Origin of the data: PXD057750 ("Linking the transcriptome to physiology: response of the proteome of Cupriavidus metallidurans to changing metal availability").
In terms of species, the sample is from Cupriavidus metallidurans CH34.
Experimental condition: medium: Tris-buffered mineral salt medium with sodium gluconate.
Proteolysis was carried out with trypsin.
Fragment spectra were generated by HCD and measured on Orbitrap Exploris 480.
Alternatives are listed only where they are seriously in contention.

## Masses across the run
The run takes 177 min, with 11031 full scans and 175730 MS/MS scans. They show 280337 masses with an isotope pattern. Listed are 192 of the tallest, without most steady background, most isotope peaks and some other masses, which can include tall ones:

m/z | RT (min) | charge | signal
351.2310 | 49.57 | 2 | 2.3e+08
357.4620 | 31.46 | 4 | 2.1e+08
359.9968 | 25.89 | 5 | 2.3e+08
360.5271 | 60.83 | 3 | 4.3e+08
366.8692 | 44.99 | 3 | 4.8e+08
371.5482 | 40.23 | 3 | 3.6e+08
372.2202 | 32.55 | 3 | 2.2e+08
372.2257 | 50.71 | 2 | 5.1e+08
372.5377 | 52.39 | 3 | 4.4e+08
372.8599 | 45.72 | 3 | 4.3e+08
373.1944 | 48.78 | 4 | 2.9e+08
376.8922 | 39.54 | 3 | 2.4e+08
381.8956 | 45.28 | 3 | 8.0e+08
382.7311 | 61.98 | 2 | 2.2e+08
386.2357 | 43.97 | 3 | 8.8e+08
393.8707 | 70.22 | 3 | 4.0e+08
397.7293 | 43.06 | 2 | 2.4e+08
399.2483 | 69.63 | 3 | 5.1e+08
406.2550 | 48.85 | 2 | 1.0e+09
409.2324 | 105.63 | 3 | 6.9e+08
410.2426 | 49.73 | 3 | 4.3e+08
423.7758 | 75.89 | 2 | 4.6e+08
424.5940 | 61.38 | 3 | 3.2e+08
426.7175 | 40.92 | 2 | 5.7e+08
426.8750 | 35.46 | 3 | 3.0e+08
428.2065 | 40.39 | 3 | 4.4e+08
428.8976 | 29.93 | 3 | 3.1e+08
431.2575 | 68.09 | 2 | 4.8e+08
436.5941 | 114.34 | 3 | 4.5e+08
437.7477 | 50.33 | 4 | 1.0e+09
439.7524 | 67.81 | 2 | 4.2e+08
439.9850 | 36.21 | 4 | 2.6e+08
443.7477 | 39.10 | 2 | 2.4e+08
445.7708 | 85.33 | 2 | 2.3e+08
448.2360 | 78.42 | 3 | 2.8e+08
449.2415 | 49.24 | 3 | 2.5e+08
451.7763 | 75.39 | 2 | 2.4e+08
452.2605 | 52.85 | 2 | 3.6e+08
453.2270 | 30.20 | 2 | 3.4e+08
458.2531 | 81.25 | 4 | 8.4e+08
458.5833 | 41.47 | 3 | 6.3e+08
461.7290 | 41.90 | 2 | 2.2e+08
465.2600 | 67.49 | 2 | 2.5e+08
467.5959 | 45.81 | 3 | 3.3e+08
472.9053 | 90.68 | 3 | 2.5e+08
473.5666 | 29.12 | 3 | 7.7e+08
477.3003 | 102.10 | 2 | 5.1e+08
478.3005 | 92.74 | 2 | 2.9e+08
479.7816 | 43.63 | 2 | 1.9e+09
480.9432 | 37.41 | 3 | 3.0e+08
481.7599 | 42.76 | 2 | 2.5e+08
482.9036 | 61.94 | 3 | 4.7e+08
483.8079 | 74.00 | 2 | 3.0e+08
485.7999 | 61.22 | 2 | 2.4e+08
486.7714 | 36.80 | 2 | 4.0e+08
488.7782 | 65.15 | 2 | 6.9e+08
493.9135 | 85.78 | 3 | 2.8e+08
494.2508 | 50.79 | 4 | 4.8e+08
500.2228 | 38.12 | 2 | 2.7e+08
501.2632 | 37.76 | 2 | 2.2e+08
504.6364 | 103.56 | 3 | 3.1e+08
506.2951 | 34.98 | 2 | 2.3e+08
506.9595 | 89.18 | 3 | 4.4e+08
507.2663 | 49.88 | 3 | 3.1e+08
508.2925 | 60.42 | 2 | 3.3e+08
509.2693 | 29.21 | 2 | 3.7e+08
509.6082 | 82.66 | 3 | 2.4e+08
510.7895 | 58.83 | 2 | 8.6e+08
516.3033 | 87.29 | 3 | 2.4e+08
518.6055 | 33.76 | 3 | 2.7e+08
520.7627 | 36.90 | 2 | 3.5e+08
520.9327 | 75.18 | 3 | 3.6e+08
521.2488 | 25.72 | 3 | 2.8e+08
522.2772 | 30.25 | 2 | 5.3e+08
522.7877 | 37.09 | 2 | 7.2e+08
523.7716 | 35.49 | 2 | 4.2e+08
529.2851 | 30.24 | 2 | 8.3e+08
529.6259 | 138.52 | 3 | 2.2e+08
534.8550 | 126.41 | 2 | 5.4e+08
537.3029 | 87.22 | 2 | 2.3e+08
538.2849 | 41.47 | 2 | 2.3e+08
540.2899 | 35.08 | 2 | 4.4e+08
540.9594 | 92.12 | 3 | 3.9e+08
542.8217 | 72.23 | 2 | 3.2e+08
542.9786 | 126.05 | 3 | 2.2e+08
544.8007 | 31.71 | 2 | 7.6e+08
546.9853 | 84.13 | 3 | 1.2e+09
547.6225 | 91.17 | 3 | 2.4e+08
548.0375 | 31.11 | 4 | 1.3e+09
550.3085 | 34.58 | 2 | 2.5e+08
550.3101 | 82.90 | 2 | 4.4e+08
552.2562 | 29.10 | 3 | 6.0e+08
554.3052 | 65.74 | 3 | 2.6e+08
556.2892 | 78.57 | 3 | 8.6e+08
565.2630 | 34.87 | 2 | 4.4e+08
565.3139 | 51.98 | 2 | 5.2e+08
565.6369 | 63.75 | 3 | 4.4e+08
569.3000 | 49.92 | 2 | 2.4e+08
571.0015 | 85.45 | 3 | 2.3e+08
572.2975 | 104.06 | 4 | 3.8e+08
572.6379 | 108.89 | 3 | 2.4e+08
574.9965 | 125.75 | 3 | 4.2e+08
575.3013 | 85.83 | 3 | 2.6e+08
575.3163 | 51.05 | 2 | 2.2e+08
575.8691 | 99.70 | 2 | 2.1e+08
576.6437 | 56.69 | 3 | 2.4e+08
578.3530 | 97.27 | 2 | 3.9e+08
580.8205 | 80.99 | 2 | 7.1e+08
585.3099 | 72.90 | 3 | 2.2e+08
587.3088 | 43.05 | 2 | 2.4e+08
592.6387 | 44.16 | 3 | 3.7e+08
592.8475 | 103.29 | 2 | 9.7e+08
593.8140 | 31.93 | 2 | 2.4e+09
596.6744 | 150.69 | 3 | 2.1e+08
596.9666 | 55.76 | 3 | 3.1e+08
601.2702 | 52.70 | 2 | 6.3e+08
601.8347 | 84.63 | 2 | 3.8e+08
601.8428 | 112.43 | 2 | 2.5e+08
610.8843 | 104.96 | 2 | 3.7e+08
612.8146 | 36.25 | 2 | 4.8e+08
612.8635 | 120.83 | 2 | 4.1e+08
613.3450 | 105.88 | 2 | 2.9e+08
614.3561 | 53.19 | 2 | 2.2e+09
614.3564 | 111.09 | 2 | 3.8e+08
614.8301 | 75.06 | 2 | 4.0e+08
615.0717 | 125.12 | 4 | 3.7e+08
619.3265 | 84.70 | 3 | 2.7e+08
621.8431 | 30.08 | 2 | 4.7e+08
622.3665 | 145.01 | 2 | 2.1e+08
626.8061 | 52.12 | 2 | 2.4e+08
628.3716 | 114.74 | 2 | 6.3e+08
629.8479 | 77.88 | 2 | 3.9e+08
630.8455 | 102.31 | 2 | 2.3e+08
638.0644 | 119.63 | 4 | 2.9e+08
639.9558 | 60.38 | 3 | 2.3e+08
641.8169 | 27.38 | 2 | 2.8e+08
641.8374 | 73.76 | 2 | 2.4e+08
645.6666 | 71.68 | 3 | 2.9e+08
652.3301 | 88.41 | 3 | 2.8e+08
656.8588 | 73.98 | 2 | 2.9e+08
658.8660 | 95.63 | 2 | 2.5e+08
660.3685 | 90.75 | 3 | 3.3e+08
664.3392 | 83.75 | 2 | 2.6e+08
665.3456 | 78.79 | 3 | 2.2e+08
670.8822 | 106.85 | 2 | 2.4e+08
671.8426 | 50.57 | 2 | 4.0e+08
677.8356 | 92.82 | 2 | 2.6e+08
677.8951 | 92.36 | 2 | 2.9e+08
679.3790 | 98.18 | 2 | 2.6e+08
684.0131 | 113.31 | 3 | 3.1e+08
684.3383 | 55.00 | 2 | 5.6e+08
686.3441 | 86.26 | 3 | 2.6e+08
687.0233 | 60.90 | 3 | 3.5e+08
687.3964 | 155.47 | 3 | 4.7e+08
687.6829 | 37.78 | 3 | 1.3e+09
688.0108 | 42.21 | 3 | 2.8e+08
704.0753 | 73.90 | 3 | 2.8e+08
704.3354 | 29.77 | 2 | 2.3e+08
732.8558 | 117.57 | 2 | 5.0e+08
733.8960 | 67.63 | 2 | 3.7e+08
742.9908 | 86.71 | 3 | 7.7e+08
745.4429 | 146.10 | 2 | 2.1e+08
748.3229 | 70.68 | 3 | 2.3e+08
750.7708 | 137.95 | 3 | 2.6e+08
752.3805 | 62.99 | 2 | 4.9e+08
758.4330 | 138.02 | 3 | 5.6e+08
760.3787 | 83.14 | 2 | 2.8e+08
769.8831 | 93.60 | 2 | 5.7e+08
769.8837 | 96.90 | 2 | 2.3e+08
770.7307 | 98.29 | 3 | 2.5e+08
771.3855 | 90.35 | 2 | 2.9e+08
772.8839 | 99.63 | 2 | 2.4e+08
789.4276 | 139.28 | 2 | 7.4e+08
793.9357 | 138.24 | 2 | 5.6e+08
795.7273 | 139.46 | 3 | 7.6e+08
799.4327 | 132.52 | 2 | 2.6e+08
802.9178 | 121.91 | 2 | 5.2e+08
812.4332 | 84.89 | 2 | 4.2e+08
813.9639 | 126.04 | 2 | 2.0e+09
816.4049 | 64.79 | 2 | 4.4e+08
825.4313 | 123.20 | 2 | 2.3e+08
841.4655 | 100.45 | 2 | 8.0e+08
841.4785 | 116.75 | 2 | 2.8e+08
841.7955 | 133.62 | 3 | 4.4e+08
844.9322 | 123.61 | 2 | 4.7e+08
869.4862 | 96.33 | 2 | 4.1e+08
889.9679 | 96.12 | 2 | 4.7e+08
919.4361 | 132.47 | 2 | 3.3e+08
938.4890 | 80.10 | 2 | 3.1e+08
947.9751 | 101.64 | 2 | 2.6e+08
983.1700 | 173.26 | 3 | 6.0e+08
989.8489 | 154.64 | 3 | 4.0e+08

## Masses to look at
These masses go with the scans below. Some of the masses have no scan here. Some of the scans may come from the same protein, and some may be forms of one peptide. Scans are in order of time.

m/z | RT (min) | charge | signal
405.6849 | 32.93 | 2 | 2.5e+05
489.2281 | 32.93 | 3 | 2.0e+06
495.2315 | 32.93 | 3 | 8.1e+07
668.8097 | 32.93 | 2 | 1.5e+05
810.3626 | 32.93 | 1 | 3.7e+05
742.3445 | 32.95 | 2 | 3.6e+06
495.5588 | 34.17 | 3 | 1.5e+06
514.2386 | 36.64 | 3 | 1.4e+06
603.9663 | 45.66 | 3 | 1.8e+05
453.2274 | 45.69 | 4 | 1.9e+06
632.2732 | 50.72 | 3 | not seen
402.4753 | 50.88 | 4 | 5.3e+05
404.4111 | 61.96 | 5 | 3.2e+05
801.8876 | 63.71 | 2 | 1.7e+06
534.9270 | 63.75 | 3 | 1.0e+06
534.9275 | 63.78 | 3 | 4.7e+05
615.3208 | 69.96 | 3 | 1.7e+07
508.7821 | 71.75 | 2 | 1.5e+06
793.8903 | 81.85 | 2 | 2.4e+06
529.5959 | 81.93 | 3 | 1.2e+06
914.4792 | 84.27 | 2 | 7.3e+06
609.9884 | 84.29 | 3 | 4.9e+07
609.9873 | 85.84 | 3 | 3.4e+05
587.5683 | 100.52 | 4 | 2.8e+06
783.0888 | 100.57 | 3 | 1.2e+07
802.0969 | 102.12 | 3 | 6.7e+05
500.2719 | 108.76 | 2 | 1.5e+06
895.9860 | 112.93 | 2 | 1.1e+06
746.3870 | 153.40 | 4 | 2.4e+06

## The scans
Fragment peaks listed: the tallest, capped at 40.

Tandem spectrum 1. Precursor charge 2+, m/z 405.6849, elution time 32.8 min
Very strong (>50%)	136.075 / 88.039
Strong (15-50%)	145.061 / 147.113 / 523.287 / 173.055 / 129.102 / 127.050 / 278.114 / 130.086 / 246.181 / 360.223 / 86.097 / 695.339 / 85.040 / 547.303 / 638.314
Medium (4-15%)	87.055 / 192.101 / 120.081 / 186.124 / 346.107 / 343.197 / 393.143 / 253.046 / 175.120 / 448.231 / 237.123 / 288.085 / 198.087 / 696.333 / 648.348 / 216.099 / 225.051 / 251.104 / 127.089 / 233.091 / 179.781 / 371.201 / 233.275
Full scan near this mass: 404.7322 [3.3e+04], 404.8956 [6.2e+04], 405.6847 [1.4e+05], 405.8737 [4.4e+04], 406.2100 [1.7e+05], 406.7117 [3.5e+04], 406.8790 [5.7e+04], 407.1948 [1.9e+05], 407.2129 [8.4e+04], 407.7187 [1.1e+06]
Peptide: DGDYNVK (confidence 99%)
From: Translation initiation factor IF-3 (infC, Q1LP79)
Assignments: 147.11 y(1); 246.18 y(2); 360.22 y(3); 523.29 y(4); 638.31 y(5); 695.34 y(6); 173.06 b(2); 288.09 b(3); 129.10 y(1)-H2O; 130.09 y(1)-NH3; 343.20 y(3)-NH3; 88.04 a(1); 145.06 a(2); 278.11 int. YN; 393.14 int. DYN; 87.06 imm N; 136.08 imm Y

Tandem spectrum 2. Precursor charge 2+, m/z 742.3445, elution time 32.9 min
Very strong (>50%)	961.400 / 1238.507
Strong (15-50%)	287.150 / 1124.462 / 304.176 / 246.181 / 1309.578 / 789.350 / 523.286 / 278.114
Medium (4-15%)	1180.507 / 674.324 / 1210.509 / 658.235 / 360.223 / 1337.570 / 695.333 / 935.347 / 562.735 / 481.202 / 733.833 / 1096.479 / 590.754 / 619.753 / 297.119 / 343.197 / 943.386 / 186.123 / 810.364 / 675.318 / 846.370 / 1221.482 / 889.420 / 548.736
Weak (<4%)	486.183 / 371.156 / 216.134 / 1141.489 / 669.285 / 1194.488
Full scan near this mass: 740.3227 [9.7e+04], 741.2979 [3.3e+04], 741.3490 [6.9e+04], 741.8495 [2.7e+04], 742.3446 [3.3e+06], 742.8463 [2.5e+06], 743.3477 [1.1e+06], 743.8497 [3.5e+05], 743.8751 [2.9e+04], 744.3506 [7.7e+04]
Against scan 1, the neutral mass is about 673.32 Da heavier. The two peak together, so the shorter may have broken off the longer in the ion source. The peaks in common include scan 1's y(2), y(3), y(4) and y(6). Shifted by that mass: that scan's b(2) to 846.37 (b(8) here), b(3) to 961.40 (b(9) here).
Peptide: FRPGTDDGDYNVK (confidence 99%)
From: Translation initiation factor IF-3 (infC, Q1LP79)
Assignments: 246.18 y(2); 360.22 y(3); 523.29 y(4); 695.33 y(6); 810.36 y(7); 1180.51 y(11); 590.75 y(11)++; 304.18 b(2); 674.32 b(6); 789.35 b(7); 846.37 b(8); 961.40 b(9); 481.20 b(9)++; 1124.46 b(10); 562.74 b(10)++; 1238.51 b(11); 619.75 b(11)++; 1337.57 b(12); 669.29 b(12)++; 343.20 y(3)-NH3; 287.15 b(2)-NH3; 943.39 b(9)-H2O; 1221.48 b(11)-NH3; 1210.51 a(11); 1309.58 a(12); 733.83 precursor-NH3++; 278.11 int. YN; 371.16 int. PGTD; 486.18 int. PGTDD

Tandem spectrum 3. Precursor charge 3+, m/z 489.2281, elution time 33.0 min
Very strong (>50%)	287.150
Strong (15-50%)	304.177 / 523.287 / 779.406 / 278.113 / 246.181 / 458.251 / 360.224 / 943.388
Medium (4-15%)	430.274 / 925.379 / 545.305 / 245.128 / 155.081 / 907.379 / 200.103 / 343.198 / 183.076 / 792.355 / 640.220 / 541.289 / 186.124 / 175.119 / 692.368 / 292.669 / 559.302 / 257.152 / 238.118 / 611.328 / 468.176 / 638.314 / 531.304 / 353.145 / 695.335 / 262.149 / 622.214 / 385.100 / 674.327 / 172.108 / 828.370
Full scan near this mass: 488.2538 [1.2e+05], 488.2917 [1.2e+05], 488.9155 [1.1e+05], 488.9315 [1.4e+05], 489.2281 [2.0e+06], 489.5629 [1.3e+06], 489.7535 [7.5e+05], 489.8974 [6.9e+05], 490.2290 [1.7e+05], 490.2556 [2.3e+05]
Peptide: none found

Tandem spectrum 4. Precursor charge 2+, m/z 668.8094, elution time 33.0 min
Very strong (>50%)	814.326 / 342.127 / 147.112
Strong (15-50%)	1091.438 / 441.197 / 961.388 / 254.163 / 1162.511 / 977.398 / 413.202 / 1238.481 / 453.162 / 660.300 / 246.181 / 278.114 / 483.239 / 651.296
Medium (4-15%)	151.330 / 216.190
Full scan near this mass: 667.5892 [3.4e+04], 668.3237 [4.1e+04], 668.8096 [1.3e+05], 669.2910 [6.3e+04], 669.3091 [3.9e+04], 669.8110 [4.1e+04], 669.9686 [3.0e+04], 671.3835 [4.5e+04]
Relative to scan 2, this peptide measures about 147.07 Da lighter. The two peak together, so the shorter may have broken off the longer in the ion source. Recurring here: that scan's y(2). Shifted by that mass: scan 2's b(9) to 814.33 (b(8) here), b(10) to 977.40 (b(9) here), b(11) to 1091.44 (b(10) here).
Peptide: RPGTDDGDYNVK (confidence 90%)
From: Translation initiation factor IF-3 (infC, Q1LP79)
Assignments: 147.11 y(1); 246.18 y(2); 254.16 b(2); 814.33 b(8); 977.40 b(9); 1091.44 b(10); 1162.51 y(11)-H2O; 660.30 precursor-NH3++; 278.11 int. YN

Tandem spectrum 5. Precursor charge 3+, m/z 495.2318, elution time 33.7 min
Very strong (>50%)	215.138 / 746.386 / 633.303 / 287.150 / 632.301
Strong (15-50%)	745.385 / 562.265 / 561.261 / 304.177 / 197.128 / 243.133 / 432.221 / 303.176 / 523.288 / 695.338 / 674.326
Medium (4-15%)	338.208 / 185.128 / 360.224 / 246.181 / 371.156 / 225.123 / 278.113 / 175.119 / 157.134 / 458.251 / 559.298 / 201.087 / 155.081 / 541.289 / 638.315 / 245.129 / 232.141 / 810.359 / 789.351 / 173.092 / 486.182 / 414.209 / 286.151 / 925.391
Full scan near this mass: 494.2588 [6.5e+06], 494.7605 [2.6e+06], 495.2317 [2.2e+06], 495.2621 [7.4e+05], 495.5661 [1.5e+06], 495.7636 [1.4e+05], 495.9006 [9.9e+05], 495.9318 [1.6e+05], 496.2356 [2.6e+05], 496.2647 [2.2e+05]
The same neutral mass as scan 2, at another charge. Recurring here: that scan's b(2), b(6), b(7), y(2), y(3), y(4), y(6) and y(7).
Peptide: FRPGTDDGDYNVK (confidence 99%)
From: Translation initiation factor IF-3 (infC, Q1LP79)
Assignments: 246.18 y(2); 360.22 y(3); 523.29 y(4); 638.32 y(5); 695.34 y(6); 810.36 y(7); 925.39 y(8); 304.18 b(2); 458.25 b(4); 559.30 b(5); 674.33 b(6); 789.35 b(7); 287.15 b(2)-NH3; 541.29 b(5)-H2O; 371.16 int. PGTD; 486.18 int. PGTDD

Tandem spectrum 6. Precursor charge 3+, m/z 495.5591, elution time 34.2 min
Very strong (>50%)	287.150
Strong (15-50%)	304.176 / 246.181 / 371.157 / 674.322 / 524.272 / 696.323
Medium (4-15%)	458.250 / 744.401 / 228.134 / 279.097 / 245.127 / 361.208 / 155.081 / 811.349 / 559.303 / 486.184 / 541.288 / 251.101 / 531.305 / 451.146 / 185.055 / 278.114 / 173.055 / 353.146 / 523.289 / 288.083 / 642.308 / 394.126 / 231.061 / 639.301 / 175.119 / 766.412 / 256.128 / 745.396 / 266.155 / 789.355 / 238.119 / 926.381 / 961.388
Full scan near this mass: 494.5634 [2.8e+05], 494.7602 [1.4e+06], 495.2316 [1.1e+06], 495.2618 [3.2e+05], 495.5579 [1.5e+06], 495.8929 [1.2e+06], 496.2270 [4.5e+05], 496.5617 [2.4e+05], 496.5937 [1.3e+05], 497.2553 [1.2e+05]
Relative to scan 2, this peptide measures about 0.98 Da heavier. The peaks in common include scan 2's b(2), b(6), b(7), b(9) and y(2). Shifted by that mass: that scan's y(3) to 361.21, y(4) to 524.27, y(6) to 696.32, y(7) to 811.35.
Peptide: FRPGTDDGDYN(deam)VK (confidence 99%)
From: Translation initiation factor IF-3 (infC, Q1LP79)
Assignments: 246.18 y(2); 361.21 y(3); 524.27 y(4); 639.30 y(5); 696.32 y(6); 811.35 y(7); 926.38 y(8); 304.18 b(2); 458.25 b(4); 559.30 b(5); 674.32 b(6); 789.36 b(7); 961.39 b(9); 287.15 b(2)-NH3; 541.29 b(5)-H2O; 531.31 a(5); 155.08 int. PG; 173.06 int. DG; 231.06 int. DD; 238.12 int. PGT-H2O; 251.10 int. DY-CO; 256.13 int. PGT; 279.10 int. DY; 288.08 int. DDG; 371.16 int. PGTD; 394.13 int. DYN(deam); 451.15 int. DGDY; 486.18 int. PGTDD

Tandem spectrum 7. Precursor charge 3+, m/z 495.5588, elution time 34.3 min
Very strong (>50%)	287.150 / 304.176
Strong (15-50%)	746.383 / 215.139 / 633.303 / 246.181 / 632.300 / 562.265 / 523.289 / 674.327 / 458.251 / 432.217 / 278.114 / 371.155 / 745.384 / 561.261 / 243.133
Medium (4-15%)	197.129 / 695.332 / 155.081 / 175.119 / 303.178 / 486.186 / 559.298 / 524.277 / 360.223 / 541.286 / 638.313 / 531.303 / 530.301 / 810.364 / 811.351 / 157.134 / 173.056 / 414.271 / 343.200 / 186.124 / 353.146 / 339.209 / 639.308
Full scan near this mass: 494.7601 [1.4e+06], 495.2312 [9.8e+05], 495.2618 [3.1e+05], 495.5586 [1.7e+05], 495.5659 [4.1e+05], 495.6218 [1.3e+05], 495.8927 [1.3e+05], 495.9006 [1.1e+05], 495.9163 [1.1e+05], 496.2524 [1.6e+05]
Same neutral mass and time as scan 6, whose b(2), b(4), b(5), b(6), y(2), y(4), y(5) and y(7) recur. So this is probably the same peptide, though this scan can't settle it alone.
Peptide: unknown

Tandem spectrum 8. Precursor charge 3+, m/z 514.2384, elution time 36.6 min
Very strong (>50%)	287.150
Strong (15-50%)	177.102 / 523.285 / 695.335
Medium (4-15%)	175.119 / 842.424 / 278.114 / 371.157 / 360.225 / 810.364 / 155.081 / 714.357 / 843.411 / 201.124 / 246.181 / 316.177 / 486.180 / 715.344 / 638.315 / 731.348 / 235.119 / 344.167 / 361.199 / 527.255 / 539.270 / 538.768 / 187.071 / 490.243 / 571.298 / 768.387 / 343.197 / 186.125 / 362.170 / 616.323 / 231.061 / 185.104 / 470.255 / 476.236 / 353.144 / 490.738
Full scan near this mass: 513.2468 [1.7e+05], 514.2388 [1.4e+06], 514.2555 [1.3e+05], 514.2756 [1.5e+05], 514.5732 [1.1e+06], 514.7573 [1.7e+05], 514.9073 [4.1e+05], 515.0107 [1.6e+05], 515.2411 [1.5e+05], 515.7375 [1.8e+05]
Relative to scan 2, this peptide measures about 57.02 Da heavier. Recurring here: that scan's y(2), y(3), y(4), y(6) and y(7). Shifted by that mass: that scan's b(2) to 361.20, b(6) to 731.35.
Peptide: (cam)-FRPGTDDGDYNVK (confidence 70%); else something else (confidence 30%)
From: Translation initiation factor IF-3 (infC, Q1LP79), if the peptide is right
Assignments: 246.18 y(2); 360.23 y(3); 523.29 y(4); 638.32 y(5); 695.34 y(6); 810.36 y(7); 361.20 b(2); 616.32 b(5); 731.35 b(6); 343.20 y(3)-NH3; 177.10 a(1); 371.16 int. PGTD

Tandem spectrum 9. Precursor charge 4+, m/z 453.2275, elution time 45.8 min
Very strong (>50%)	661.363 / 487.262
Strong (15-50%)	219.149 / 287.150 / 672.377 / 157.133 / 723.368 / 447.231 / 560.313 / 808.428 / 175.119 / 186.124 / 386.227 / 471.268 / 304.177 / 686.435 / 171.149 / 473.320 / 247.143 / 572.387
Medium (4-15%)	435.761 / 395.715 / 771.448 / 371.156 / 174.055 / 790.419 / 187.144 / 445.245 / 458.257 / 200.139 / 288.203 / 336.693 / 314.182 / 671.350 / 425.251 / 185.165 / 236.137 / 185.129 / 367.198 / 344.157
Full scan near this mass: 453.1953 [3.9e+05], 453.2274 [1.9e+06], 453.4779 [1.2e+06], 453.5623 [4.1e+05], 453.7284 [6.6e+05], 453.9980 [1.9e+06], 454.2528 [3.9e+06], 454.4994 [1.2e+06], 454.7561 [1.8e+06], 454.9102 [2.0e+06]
Relative to scan 2, the neutral mass is about 326.21 Da heavier. The peaks in common include that scan's b(2). Shifted by that mass: scan 2's y(2) to 572.39 (y(4) here), y(3) to 686.44 (y(5) here).
Peptide: FRPGTDDGDYNVK(cam)LR (confidence 90%)
From: Translation initiation factor IF-3 (infC, Q1LP79)
Assignments: 175.12 y(1); 288.20 y(2); 473.32 y(3); 572.39 y(4); 686.44 y(5); 425.25 y(6)++; 304.18 b(2); 287.15 b(2)-NH3; 371.16 int. PGTD

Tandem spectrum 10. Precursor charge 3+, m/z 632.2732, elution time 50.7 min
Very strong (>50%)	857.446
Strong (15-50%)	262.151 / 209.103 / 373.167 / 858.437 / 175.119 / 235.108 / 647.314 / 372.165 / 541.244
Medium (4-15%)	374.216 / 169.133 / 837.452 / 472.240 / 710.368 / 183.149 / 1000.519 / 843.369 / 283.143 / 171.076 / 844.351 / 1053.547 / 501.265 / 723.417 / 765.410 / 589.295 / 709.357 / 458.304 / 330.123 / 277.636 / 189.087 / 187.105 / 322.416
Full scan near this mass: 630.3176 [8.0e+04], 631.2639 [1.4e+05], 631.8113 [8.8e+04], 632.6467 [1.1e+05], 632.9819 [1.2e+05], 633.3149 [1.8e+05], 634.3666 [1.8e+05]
Peptide: unidentified

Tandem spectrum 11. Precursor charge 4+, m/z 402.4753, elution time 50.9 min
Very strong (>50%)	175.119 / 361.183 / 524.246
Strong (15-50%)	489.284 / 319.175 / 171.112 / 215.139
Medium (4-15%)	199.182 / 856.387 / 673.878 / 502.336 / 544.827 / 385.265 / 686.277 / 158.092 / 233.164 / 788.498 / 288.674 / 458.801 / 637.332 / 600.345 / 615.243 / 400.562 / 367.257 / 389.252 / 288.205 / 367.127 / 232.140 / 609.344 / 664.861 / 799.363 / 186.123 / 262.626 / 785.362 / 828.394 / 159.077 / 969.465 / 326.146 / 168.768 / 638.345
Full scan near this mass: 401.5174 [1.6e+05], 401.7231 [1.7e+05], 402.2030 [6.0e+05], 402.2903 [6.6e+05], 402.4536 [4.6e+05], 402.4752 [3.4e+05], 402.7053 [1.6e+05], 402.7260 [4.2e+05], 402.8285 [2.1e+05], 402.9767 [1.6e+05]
Peptide: FLEEGDKTK(cam)ITLR (confidence 65%); else FLEEGDK(cam)TKITLR (confidence 5%); else something else (confidence 30%)
Too few site-determining ions to place the modification firmly.
From: Translation initiation factor IF-3 (infC, Q1LP79), if the peptide is right
Assignments (best match): 175.12 y(1); 288.21 y(2); 389.25 y(3); 502.34 y(4); 788.50 y(6); 458.80 y(7)++; 544.83 y(9)++; 609.34 y(10)++; 673.88 y(11)++; 158.09 y(1)-NH3; 186.12 y(3)-H2O++; 600.35 y(10)-H2O++; 664.86 y(11)-H2O++; 233.16 a(2)

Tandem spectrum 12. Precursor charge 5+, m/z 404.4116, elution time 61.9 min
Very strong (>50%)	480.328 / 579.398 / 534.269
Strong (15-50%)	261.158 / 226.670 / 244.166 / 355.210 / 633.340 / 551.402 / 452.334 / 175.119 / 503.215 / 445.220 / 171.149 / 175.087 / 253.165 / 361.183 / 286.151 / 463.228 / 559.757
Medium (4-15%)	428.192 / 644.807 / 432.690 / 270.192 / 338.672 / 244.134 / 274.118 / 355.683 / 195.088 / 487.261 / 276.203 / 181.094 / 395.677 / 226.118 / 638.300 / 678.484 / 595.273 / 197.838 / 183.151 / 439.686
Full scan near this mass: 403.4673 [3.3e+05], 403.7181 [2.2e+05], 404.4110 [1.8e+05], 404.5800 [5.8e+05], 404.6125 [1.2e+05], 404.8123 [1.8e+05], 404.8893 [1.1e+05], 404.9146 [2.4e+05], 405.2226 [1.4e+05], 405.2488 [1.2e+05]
Peptide: unassigned

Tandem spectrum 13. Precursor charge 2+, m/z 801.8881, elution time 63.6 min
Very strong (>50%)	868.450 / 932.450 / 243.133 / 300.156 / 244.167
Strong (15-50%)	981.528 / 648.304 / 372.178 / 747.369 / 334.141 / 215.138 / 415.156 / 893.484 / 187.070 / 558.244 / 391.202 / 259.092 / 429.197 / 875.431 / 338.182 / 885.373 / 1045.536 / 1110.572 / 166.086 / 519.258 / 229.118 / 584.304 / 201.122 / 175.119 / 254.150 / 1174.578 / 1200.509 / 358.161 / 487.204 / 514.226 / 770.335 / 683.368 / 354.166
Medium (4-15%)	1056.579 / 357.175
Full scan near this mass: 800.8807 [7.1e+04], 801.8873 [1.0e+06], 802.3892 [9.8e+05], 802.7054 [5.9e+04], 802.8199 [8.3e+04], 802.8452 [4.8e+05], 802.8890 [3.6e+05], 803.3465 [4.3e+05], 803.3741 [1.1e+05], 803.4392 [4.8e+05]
Peptide: ADLEELGQVEQM(ox)PK (confidence 99%)
From: Translation initiation factor IF-3 (infC, Q1LP79)
Assignments: 244.17 y(2); 391.20 y(3); 519.26 y(4); 648.30 y(5); 747.37 y(6); 875.43 y(7); 932.45 y(8); 1045.54 y(9); 1174.58 y(10); 187.07 b(2); 300.16 b(3); 429.20 b(4); 558.24 b(5); 584.30 y(5)-CH4SO; 683.37 y(6)-CH4SO; 868.45 y(8)-CH4SO; 1110.57 y(10)-CH4SO; 354.17 int. LEE-H2O; 357.18 int. QVE; 358.16 int. DLE; 372.18 int. LEE; 487.20 int. DLEE

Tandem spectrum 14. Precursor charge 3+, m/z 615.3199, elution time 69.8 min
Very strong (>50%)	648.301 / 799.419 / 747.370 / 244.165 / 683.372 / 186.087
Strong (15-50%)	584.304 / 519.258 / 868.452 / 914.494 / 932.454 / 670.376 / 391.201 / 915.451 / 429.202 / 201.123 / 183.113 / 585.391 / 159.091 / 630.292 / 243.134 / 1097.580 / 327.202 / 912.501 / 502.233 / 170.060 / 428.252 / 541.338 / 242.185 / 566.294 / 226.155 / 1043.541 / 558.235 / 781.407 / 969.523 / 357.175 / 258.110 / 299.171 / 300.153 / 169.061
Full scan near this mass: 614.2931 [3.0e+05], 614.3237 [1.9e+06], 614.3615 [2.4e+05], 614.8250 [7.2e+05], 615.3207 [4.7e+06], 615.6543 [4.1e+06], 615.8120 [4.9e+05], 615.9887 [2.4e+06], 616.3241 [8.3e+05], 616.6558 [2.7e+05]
Relative to scan 13, this peptide measures about 241.18 Da heavier. Recurring here: scan 13's y(2), y(3), y(4), y(5), y(6) and y(8). Shifted by that mass: that scan's b(2) to 428.25 (b(4) here), b(3) to 541.34 (b(5) here), b(4) to 670.38 (b(6) here), b(5) to 799.42 (b(7) here).
Peptide: LKADLEELGQVEQM(ox)PK (confidence 99%)
From: Translation initiation factor IF-3 (infC, Q1LP79)
Assignments: 244.17 y(2); 391.20 y(3); 519.26 y(4); 648.30 y(5); 747.37 y(6); 932.45 y(8); 242.19 b(2); 428.25 b(4); 541.34 b(5); 670.38 b(6); 799.42 b(7); 912.50 b(8); 969.52 b(9); 1097.58 b(10); 226.16 y(2)-H2O; 327.20 y(3)-CH4SO; 502.23 y(4)-NH3; 584.30 y(5)-CH4SO; 630.29 y(5)-H2O; 683.37 y(6)-CH4SO; 868.45 y(8)-CH4SO; 781.41 b(7)-H2O; 186.09 int. GQ; 243.13 int. LE; 258.11 int. EQ; 299.17 int. LGQ; 300.15 int. ADL; 357.18 int. QVE

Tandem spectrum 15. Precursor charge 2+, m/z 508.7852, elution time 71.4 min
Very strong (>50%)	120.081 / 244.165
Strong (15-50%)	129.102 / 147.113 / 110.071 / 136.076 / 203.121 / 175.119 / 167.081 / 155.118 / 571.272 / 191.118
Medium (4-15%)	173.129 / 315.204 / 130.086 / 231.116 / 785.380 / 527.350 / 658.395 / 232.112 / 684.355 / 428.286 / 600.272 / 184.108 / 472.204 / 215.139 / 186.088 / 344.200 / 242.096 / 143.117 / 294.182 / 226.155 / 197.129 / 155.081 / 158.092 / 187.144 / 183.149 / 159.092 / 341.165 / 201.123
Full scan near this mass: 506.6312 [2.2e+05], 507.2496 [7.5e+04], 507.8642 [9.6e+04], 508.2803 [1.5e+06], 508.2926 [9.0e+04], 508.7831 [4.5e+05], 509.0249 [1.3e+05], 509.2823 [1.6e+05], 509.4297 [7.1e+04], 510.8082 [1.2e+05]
Peptide: QMVMVLAPK (confidence 99%)
From: Translation initiation factor IF-3 (infC, Q1LP79)
Assignments: 147.11 y(1); 244.17 y(2); 315.20 y(3); 428.29 y(4); 527.35 y(5); 658.40 y(6); 129.10 y(1)-H2O; 130.09 y(1)-NH3; 226.16 y(2)-H2O; 242.10 b(2)-H2O; 341.17 b(3)-H2O; 472.20 b(4)-H2O; 571.27 b(5)-H2O; 684.36 b(6)-H2O; 232.11 a(2); 344.20 int. MVL

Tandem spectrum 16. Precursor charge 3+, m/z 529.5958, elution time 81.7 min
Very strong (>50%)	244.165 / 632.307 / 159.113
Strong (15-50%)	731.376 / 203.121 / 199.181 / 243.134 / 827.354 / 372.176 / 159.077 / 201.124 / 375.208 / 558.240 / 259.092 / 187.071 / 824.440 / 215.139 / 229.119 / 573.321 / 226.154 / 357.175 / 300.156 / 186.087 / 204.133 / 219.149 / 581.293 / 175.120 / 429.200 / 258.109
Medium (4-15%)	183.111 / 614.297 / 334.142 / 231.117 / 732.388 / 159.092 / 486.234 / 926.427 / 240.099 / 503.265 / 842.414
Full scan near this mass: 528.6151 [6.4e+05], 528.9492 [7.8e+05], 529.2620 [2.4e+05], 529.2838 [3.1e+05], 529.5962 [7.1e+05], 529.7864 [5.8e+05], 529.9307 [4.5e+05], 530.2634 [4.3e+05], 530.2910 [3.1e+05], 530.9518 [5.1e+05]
Against scan 13, the neutral mass is about 16.00 Da lighter. The peaks in common include scan 13's b(2), b(3), b(4), b(5) and y(2). Shifted by that mass: that scan's y(3) to 375.21, y(4) to 503.27, y(5) to 632.31, y(6) to 731.38.
Peptide: ADLEELGQVEQMPK (confidence 99%)
From: Translation initiation factor IF-3 (infC, Q1LP79)
Assignments: 244.17 y(2); 375.21 y(3); 503.27 y(4); 632.31 y(5); 731.38 y(6); 187.07 b(2); 300.16 b(3); 429.20 b(4); 558.24 b(5); 226.15 y(2)-H2O; 486.23 y(4)-NH3; 614.30 y(5)-H2O; 842.41 y(7)-NH3; 159.08 a(2); 357.18 int. QVE; 372.18 int. LEE

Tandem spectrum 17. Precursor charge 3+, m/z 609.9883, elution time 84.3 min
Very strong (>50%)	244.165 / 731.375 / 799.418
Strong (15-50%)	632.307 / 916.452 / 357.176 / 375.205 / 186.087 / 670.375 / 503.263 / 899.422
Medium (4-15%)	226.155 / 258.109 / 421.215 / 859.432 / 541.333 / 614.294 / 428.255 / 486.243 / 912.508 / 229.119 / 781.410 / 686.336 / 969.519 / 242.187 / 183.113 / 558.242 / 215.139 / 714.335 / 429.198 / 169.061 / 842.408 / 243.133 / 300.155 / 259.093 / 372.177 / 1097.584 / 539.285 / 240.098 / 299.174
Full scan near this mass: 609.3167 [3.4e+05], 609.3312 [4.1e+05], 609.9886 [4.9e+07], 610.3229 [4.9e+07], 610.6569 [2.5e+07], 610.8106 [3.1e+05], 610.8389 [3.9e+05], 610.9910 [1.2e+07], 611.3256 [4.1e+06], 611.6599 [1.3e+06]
Compared with scan 14, the neutral mass is about 15.99 Da lighter. Shared peaks include that scan's b(4), b(5), b(6), b(7), b(8), b(9), b(10) and y(2). Moved by the same mass: scan 14's y(3) to 375.21, y(4) to 503.26, y(5) to 632.31, y(6) to 731.38, y(8) to 916.45.
Peptide: LKADLEELGQVEQMPK (confidence 99%)
From: Translation initiation factor IF-3 (infC, Q1LP79)
Assignments: 244.17 y(2); 375.21 y(3); 503.26 y(4); 632.31 y(5); 731.38 y(6); 859.43 y(7); 916.45 y(8); 242.19 b(2); 428.26 b(4); 541.33 b(5); 670.38 b(6); 799.42 b(7); 912.51 b(8); 969.52 b(9); 1097.58 b(10); 226.16 y(2)-H2O; 486.24 y(4)-NH3; 614.29 y(5)-H2O; 842.41 y(7)-NH3; 421.22 y(7)-H2O++; 899.42 y(8)-NH3; 781.41 b(7)-H2O; 186.09 int. GQ; 215.14 int. LE-CO; 229.12 int. DL; 240.10 int. EQ-H2O; 243.13 int. LE; 258.11 int. EQ; 259.09 int. EE; 300.16 int. ADL; 357.18 int. QVE; 372.18 int. LEE; 429.20 int. ADLE

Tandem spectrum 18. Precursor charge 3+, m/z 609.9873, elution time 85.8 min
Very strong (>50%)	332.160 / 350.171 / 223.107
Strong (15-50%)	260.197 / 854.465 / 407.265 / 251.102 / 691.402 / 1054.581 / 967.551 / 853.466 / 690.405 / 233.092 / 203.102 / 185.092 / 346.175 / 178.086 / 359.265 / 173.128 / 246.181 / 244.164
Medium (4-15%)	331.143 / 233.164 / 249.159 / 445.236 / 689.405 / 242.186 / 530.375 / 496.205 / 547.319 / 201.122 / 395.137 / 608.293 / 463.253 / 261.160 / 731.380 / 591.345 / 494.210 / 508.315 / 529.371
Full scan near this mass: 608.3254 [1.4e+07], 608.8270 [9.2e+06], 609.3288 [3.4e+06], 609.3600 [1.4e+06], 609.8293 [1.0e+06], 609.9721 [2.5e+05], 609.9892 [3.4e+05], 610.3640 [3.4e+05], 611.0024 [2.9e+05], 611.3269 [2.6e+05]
Same precursor as scan 17, but 2 min later. Recurring here: scan 17's b(2), y(2) and y(6).
Peptide: LKADLEELGQVEQMPK (confidence 60%); else something else (confidence 40%)
From: Translation initiation factor IF-3 (infC, Q1LP79), if the peptide is right
Assignments: 244.16 y(2); 731.38 y(6); 242.19 b(2)

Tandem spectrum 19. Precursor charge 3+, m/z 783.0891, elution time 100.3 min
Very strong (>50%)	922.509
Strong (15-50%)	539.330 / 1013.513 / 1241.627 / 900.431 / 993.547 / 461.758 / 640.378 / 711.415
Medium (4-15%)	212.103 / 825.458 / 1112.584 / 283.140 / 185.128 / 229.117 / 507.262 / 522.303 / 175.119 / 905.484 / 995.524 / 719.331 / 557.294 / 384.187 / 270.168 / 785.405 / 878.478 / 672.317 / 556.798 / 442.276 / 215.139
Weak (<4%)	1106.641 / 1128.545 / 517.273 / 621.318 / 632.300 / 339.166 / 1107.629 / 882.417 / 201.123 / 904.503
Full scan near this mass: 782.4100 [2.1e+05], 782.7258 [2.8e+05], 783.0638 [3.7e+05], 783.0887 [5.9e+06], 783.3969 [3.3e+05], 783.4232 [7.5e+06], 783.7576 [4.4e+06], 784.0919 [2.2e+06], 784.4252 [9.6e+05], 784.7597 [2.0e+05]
Peptide: LAEDKDLDLVEIAPNATPPVAR (confidence 99%)
From: Translation initiation factor IF-3 (infC, Q1LP79)
Assignments: 175.12 y(1); 442.28 y(4); 539.33 y(5); 270.17 y(5)++; 640.38 y(6); 711.42 y(7); 825.46 y(8); 922.51 y(9); 461.76 y(9)++; 993.55 y(10); 1106.64 y(11); 185.13 b(2); 557.29 b(5); 672.32 b(6); 785.41 b(7); 900.43 b(8); 1013.51 b(9); 507.26 b(9)++; 1112.58 b(10); 556.80 b(10)++; 1241.63 b(11); 621.32 b(11)++; 522.30 y(5)-NH3; 904.50 y(9)-H2O; 905.48 y(9)-NH3; 882.42 b(8)-H2O; 201.12 int. DL-CO; 212.10 int. PN; 229.12 int. DL; 283.14 int. APN; 384.19 int. PNAT

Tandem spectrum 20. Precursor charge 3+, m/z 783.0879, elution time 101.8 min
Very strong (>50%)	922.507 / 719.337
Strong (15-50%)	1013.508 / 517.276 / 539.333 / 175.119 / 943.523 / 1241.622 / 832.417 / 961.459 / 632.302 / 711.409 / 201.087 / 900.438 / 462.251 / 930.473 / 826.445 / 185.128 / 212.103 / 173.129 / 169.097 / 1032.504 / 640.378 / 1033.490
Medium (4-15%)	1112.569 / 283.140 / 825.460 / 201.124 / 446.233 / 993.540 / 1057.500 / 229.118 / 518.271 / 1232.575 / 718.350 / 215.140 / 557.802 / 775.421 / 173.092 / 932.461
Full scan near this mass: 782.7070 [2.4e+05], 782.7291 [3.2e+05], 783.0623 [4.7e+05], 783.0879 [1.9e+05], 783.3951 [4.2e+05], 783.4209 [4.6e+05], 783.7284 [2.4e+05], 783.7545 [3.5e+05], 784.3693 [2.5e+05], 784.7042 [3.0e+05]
Same precursor as scan 19, but 2 min later. Recurring here: scan 19's b(11), y(1), y(5), y(6), y(7), y(8), y(9) and y(10).
Peptide: LAEDKDLDLVEIAPNATPPVAR (confidence 99%)
From: Translation initiation factor IF-3 (infC, Q1LP79)
Assignments: 175.12 y(1); 539.33 y(5); 640.38 y(6); 711.41 y(7); 825.46 y(8); 922.51 y(9); 993.54 y(10); 185.13 b(2); 900.44 b(8); 1013.51 b(9); 1112.57 b(10); 1241.62 b(11); 169.10 int. AP; 173.09 int. AT; 201.09 int. AE; 201.12 int. DL-CO; 212.10 int. PN; 229.12 int. DL; 283.14 int. APN

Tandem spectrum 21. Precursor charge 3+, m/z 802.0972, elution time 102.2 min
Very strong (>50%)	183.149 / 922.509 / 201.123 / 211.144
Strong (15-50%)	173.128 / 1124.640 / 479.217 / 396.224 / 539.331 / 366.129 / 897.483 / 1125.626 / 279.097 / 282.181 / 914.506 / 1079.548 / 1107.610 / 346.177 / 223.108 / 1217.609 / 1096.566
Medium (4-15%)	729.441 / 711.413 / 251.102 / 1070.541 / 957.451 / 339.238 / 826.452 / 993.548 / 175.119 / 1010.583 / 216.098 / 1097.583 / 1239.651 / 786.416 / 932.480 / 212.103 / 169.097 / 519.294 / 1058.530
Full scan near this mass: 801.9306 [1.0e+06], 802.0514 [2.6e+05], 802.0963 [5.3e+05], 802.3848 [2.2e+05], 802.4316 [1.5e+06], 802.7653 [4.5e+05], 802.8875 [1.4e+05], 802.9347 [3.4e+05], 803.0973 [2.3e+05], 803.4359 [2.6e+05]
Peptide: LAEDK(cam)DLDLVEIAPNATPPVAR (confidence 25%); else (cam)-LAEDKDLDLVEIAPNATPPVAR (confidence 5%); else something else (confidence 70%)
Too few site-determining ions to place the modification firmly.
From: Translation initiation factor IF-3 (infC, Q1LP79), if the peptide is right
Assignments (best match): 175.12 y(1); 539.33 y(5); 711.41 y(7); 922.51 y(9); 993.55 y(10); 957.45 b(8); 1070.54 b(9)

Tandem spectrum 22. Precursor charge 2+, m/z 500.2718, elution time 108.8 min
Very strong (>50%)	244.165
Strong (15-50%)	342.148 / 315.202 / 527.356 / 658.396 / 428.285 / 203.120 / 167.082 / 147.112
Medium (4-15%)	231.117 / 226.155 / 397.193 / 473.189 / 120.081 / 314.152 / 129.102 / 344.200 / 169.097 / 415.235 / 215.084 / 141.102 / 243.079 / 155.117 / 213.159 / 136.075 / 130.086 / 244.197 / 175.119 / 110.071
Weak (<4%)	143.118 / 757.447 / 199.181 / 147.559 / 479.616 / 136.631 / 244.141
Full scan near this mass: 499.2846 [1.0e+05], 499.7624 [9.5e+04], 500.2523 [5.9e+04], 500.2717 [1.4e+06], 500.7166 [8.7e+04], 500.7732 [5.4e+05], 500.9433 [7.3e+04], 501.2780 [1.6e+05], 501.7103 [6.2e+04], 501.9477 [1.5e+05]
Against scan 15, this peptide measures about 17.03 Da lighter. The peaks in common include scan 15's y(1), y(2), y(3), y(4), y(5) and y(6).
Peptide: (pyro)-QMVMVLAPK (confidence 99%)
From: Translation initiation factor IF-3 (infC, Q1LP79)
Assignments: 147.11 y(1); 244.17 y(2); 315.20 y(3); 428.29 y(4); 527.36 y(5); 658.40 y(6); 243.08 b(2); 342.15 b(3); 473.19 b(4); 129.10 y(1)-H2O; 130.09 y(1)-NH3; 226.16 y(2)-H2O; 215.08 a(2); 314.15 a(3); 141.10 int. AP-CO; 169.10 int. AP; 203.12 int. MV-CO; 213.16 int. VL; 231.12 int. MV; 344.20 int. MVL; 415.24 int. MVLA

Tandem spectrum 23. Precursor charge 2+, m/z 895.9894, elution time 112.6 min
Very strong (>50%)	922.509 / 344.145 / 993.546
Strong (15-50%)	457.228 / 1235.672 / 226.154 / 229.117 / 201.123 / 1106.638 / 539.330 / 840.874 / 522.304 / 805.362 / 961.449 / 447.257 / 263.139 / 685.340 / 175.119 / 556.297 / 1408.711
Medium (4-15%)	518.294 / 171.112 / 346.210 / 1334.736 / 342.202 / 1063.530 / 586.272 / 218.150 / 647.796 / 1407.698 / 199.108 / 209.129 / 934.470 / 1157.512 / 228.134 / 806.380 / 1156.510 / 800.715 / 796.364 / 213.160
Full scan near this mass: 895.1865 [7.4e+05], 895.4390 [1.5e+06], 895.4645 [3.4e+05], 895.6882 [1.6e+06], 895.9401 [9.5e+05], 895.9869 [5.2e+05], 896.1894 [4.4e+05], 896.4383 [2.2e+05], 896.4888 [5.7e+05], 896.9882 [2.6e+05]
Relative to scan 20, this peptide measures about 556.28 Da lighter. Shared peaks include scan 20's y(1), y(5), y(9) and y(10). Moved by the same mass: scan 20's b(9) to 457.23 (b(4) here), b(10) to 556.30 (b(5) here), b(11) to 685.34 (b(6) here).
Peptide: DLDLVEIAPNATPPVAR (confidence 99%)
From: Translation initiation factor IF-3 (infC, Q1LP79)
Assignments: 175.12 y(1); 539.33 y(5); 922.51 y(9); 993.55 y(10); 1106.64 y(11); 1235.67 y(12); 1334.74 y(13); 229.12 b(2); 344.15 b(3); 457.23 b(4); 556.30 b(5); 685.34 b(6); 522.30 y(5)-NH3; 1063.53 b(10)-NH3; 201.12 a(2); 171.11 int. VA; 199.11 int. TP; 213.16 int. LV; 342.20 int. LDL

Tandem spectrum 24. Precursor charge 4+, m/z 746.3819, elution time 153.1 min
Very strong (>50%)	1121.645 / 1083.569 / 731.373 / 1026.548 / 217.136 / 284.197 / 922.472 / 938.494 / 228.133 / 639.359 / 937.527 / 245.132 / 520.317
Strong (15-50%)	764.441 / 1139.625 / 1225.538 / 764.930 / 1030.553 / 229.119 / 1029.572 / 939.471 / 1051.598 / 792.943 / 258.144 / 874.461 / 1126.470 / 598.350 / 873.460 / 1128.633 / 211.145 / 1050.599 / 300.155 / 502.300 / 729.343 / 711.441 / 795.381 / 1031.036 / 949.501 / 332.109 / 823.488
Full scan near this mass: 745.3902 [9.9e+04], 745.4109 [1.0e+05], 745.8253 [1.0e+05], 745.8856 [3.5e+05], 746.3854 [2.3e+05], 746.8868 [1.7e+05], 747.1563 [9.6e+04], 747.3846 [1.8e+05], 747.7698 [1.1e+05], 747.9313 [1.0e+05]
Peptide: not identified

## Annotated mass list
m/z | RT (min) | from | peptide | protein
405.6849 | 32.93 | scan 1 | DGDYNVK | infC
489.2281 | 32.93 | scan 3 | unknown | -
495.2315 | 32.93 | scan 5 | FRPGTDDGDYNVK | infC
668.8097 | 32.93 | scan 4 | RPGTDDGDYNVK | infC
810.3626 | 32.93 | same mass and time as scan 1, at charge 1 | DGDYNVK | infC
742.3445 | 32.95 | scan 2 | FRPGTDDGDYNVK | infC
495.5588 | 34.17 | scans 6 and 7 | FRPGTDDGDYN(deam)VK | infC
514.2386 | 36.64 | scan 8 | (cam)-FRPGTDDGDYNVK (uncertain) | infC, if the peptide is right
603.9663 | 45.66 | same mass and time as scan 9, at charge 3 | FRPGTDDGDYNVK(cam)LR | infC
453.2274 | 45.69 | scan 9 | FRPGTDDGDYNVK(cam)LR | infC
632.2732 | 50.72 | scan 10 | unknown | -
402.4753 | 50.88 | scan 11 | FLEEGDKTK(cam)ITLR (uncertain) | infC, if the peptide is right
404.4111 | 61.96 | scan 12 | unknown | -
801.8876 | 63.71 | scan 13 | ADLEELGQVEQM(ox)PK | infC
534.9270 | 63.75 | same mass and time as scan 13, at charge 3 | ADLEELGQVEQM(ox)PK | infC
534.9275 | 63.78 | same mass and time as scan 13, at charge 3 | ADLEELGQVEQM(ox)PK | infC
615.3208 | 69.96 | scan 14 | LKADLEELGQVEQM(ox)PK | infC
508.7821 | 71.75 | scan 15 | QMVMVLAPK | infC
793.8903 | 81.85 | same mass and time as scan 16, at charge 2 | ADLEELGQVEQMPK | infC
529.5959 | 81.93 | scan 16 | ADLEELGQVEQMPK | infC
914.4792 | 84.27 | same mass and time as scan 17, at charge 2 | LKADLEELGQVEQMPK | infC
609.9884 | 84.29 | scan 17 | LKADLEELGQVEQMPK | infC
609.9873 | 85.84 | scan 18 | LKADLEELGQVEQMPK (uncertain) | infC, if the peptide is right
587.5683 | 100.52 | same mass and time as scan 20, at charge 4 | LAEDKDLDLVEIAPNATPPVAR | infC
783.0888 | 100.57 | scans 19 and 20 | LAEDKDLDLVEIAPNATPPVAR | infC
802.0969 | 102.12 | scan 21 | LAEDK(cam)DLDLVEIAPNATPPVAR (only a guess) | infC, if the peptide is right
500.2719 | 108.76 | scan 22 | (pyro)-QMVMVLAPK | infC
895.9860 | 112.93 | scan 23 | DLDLVEIAPNATPPVAR | infC
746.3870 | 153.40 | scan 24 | unknown | -

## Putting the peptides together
- Scans 1, 2, 4, 5, 6, 9, 13, 14, 15, 16, 17, 19, 20, 22 and 23: 9 peptides of Translation initiation factor IF-3 (infC, Q1LP79). These scans cover residues 20-41, 73-87, 123-138 and 143-151 of its 154 residues. Scans 8, 11, 18 and 21 may belong here too.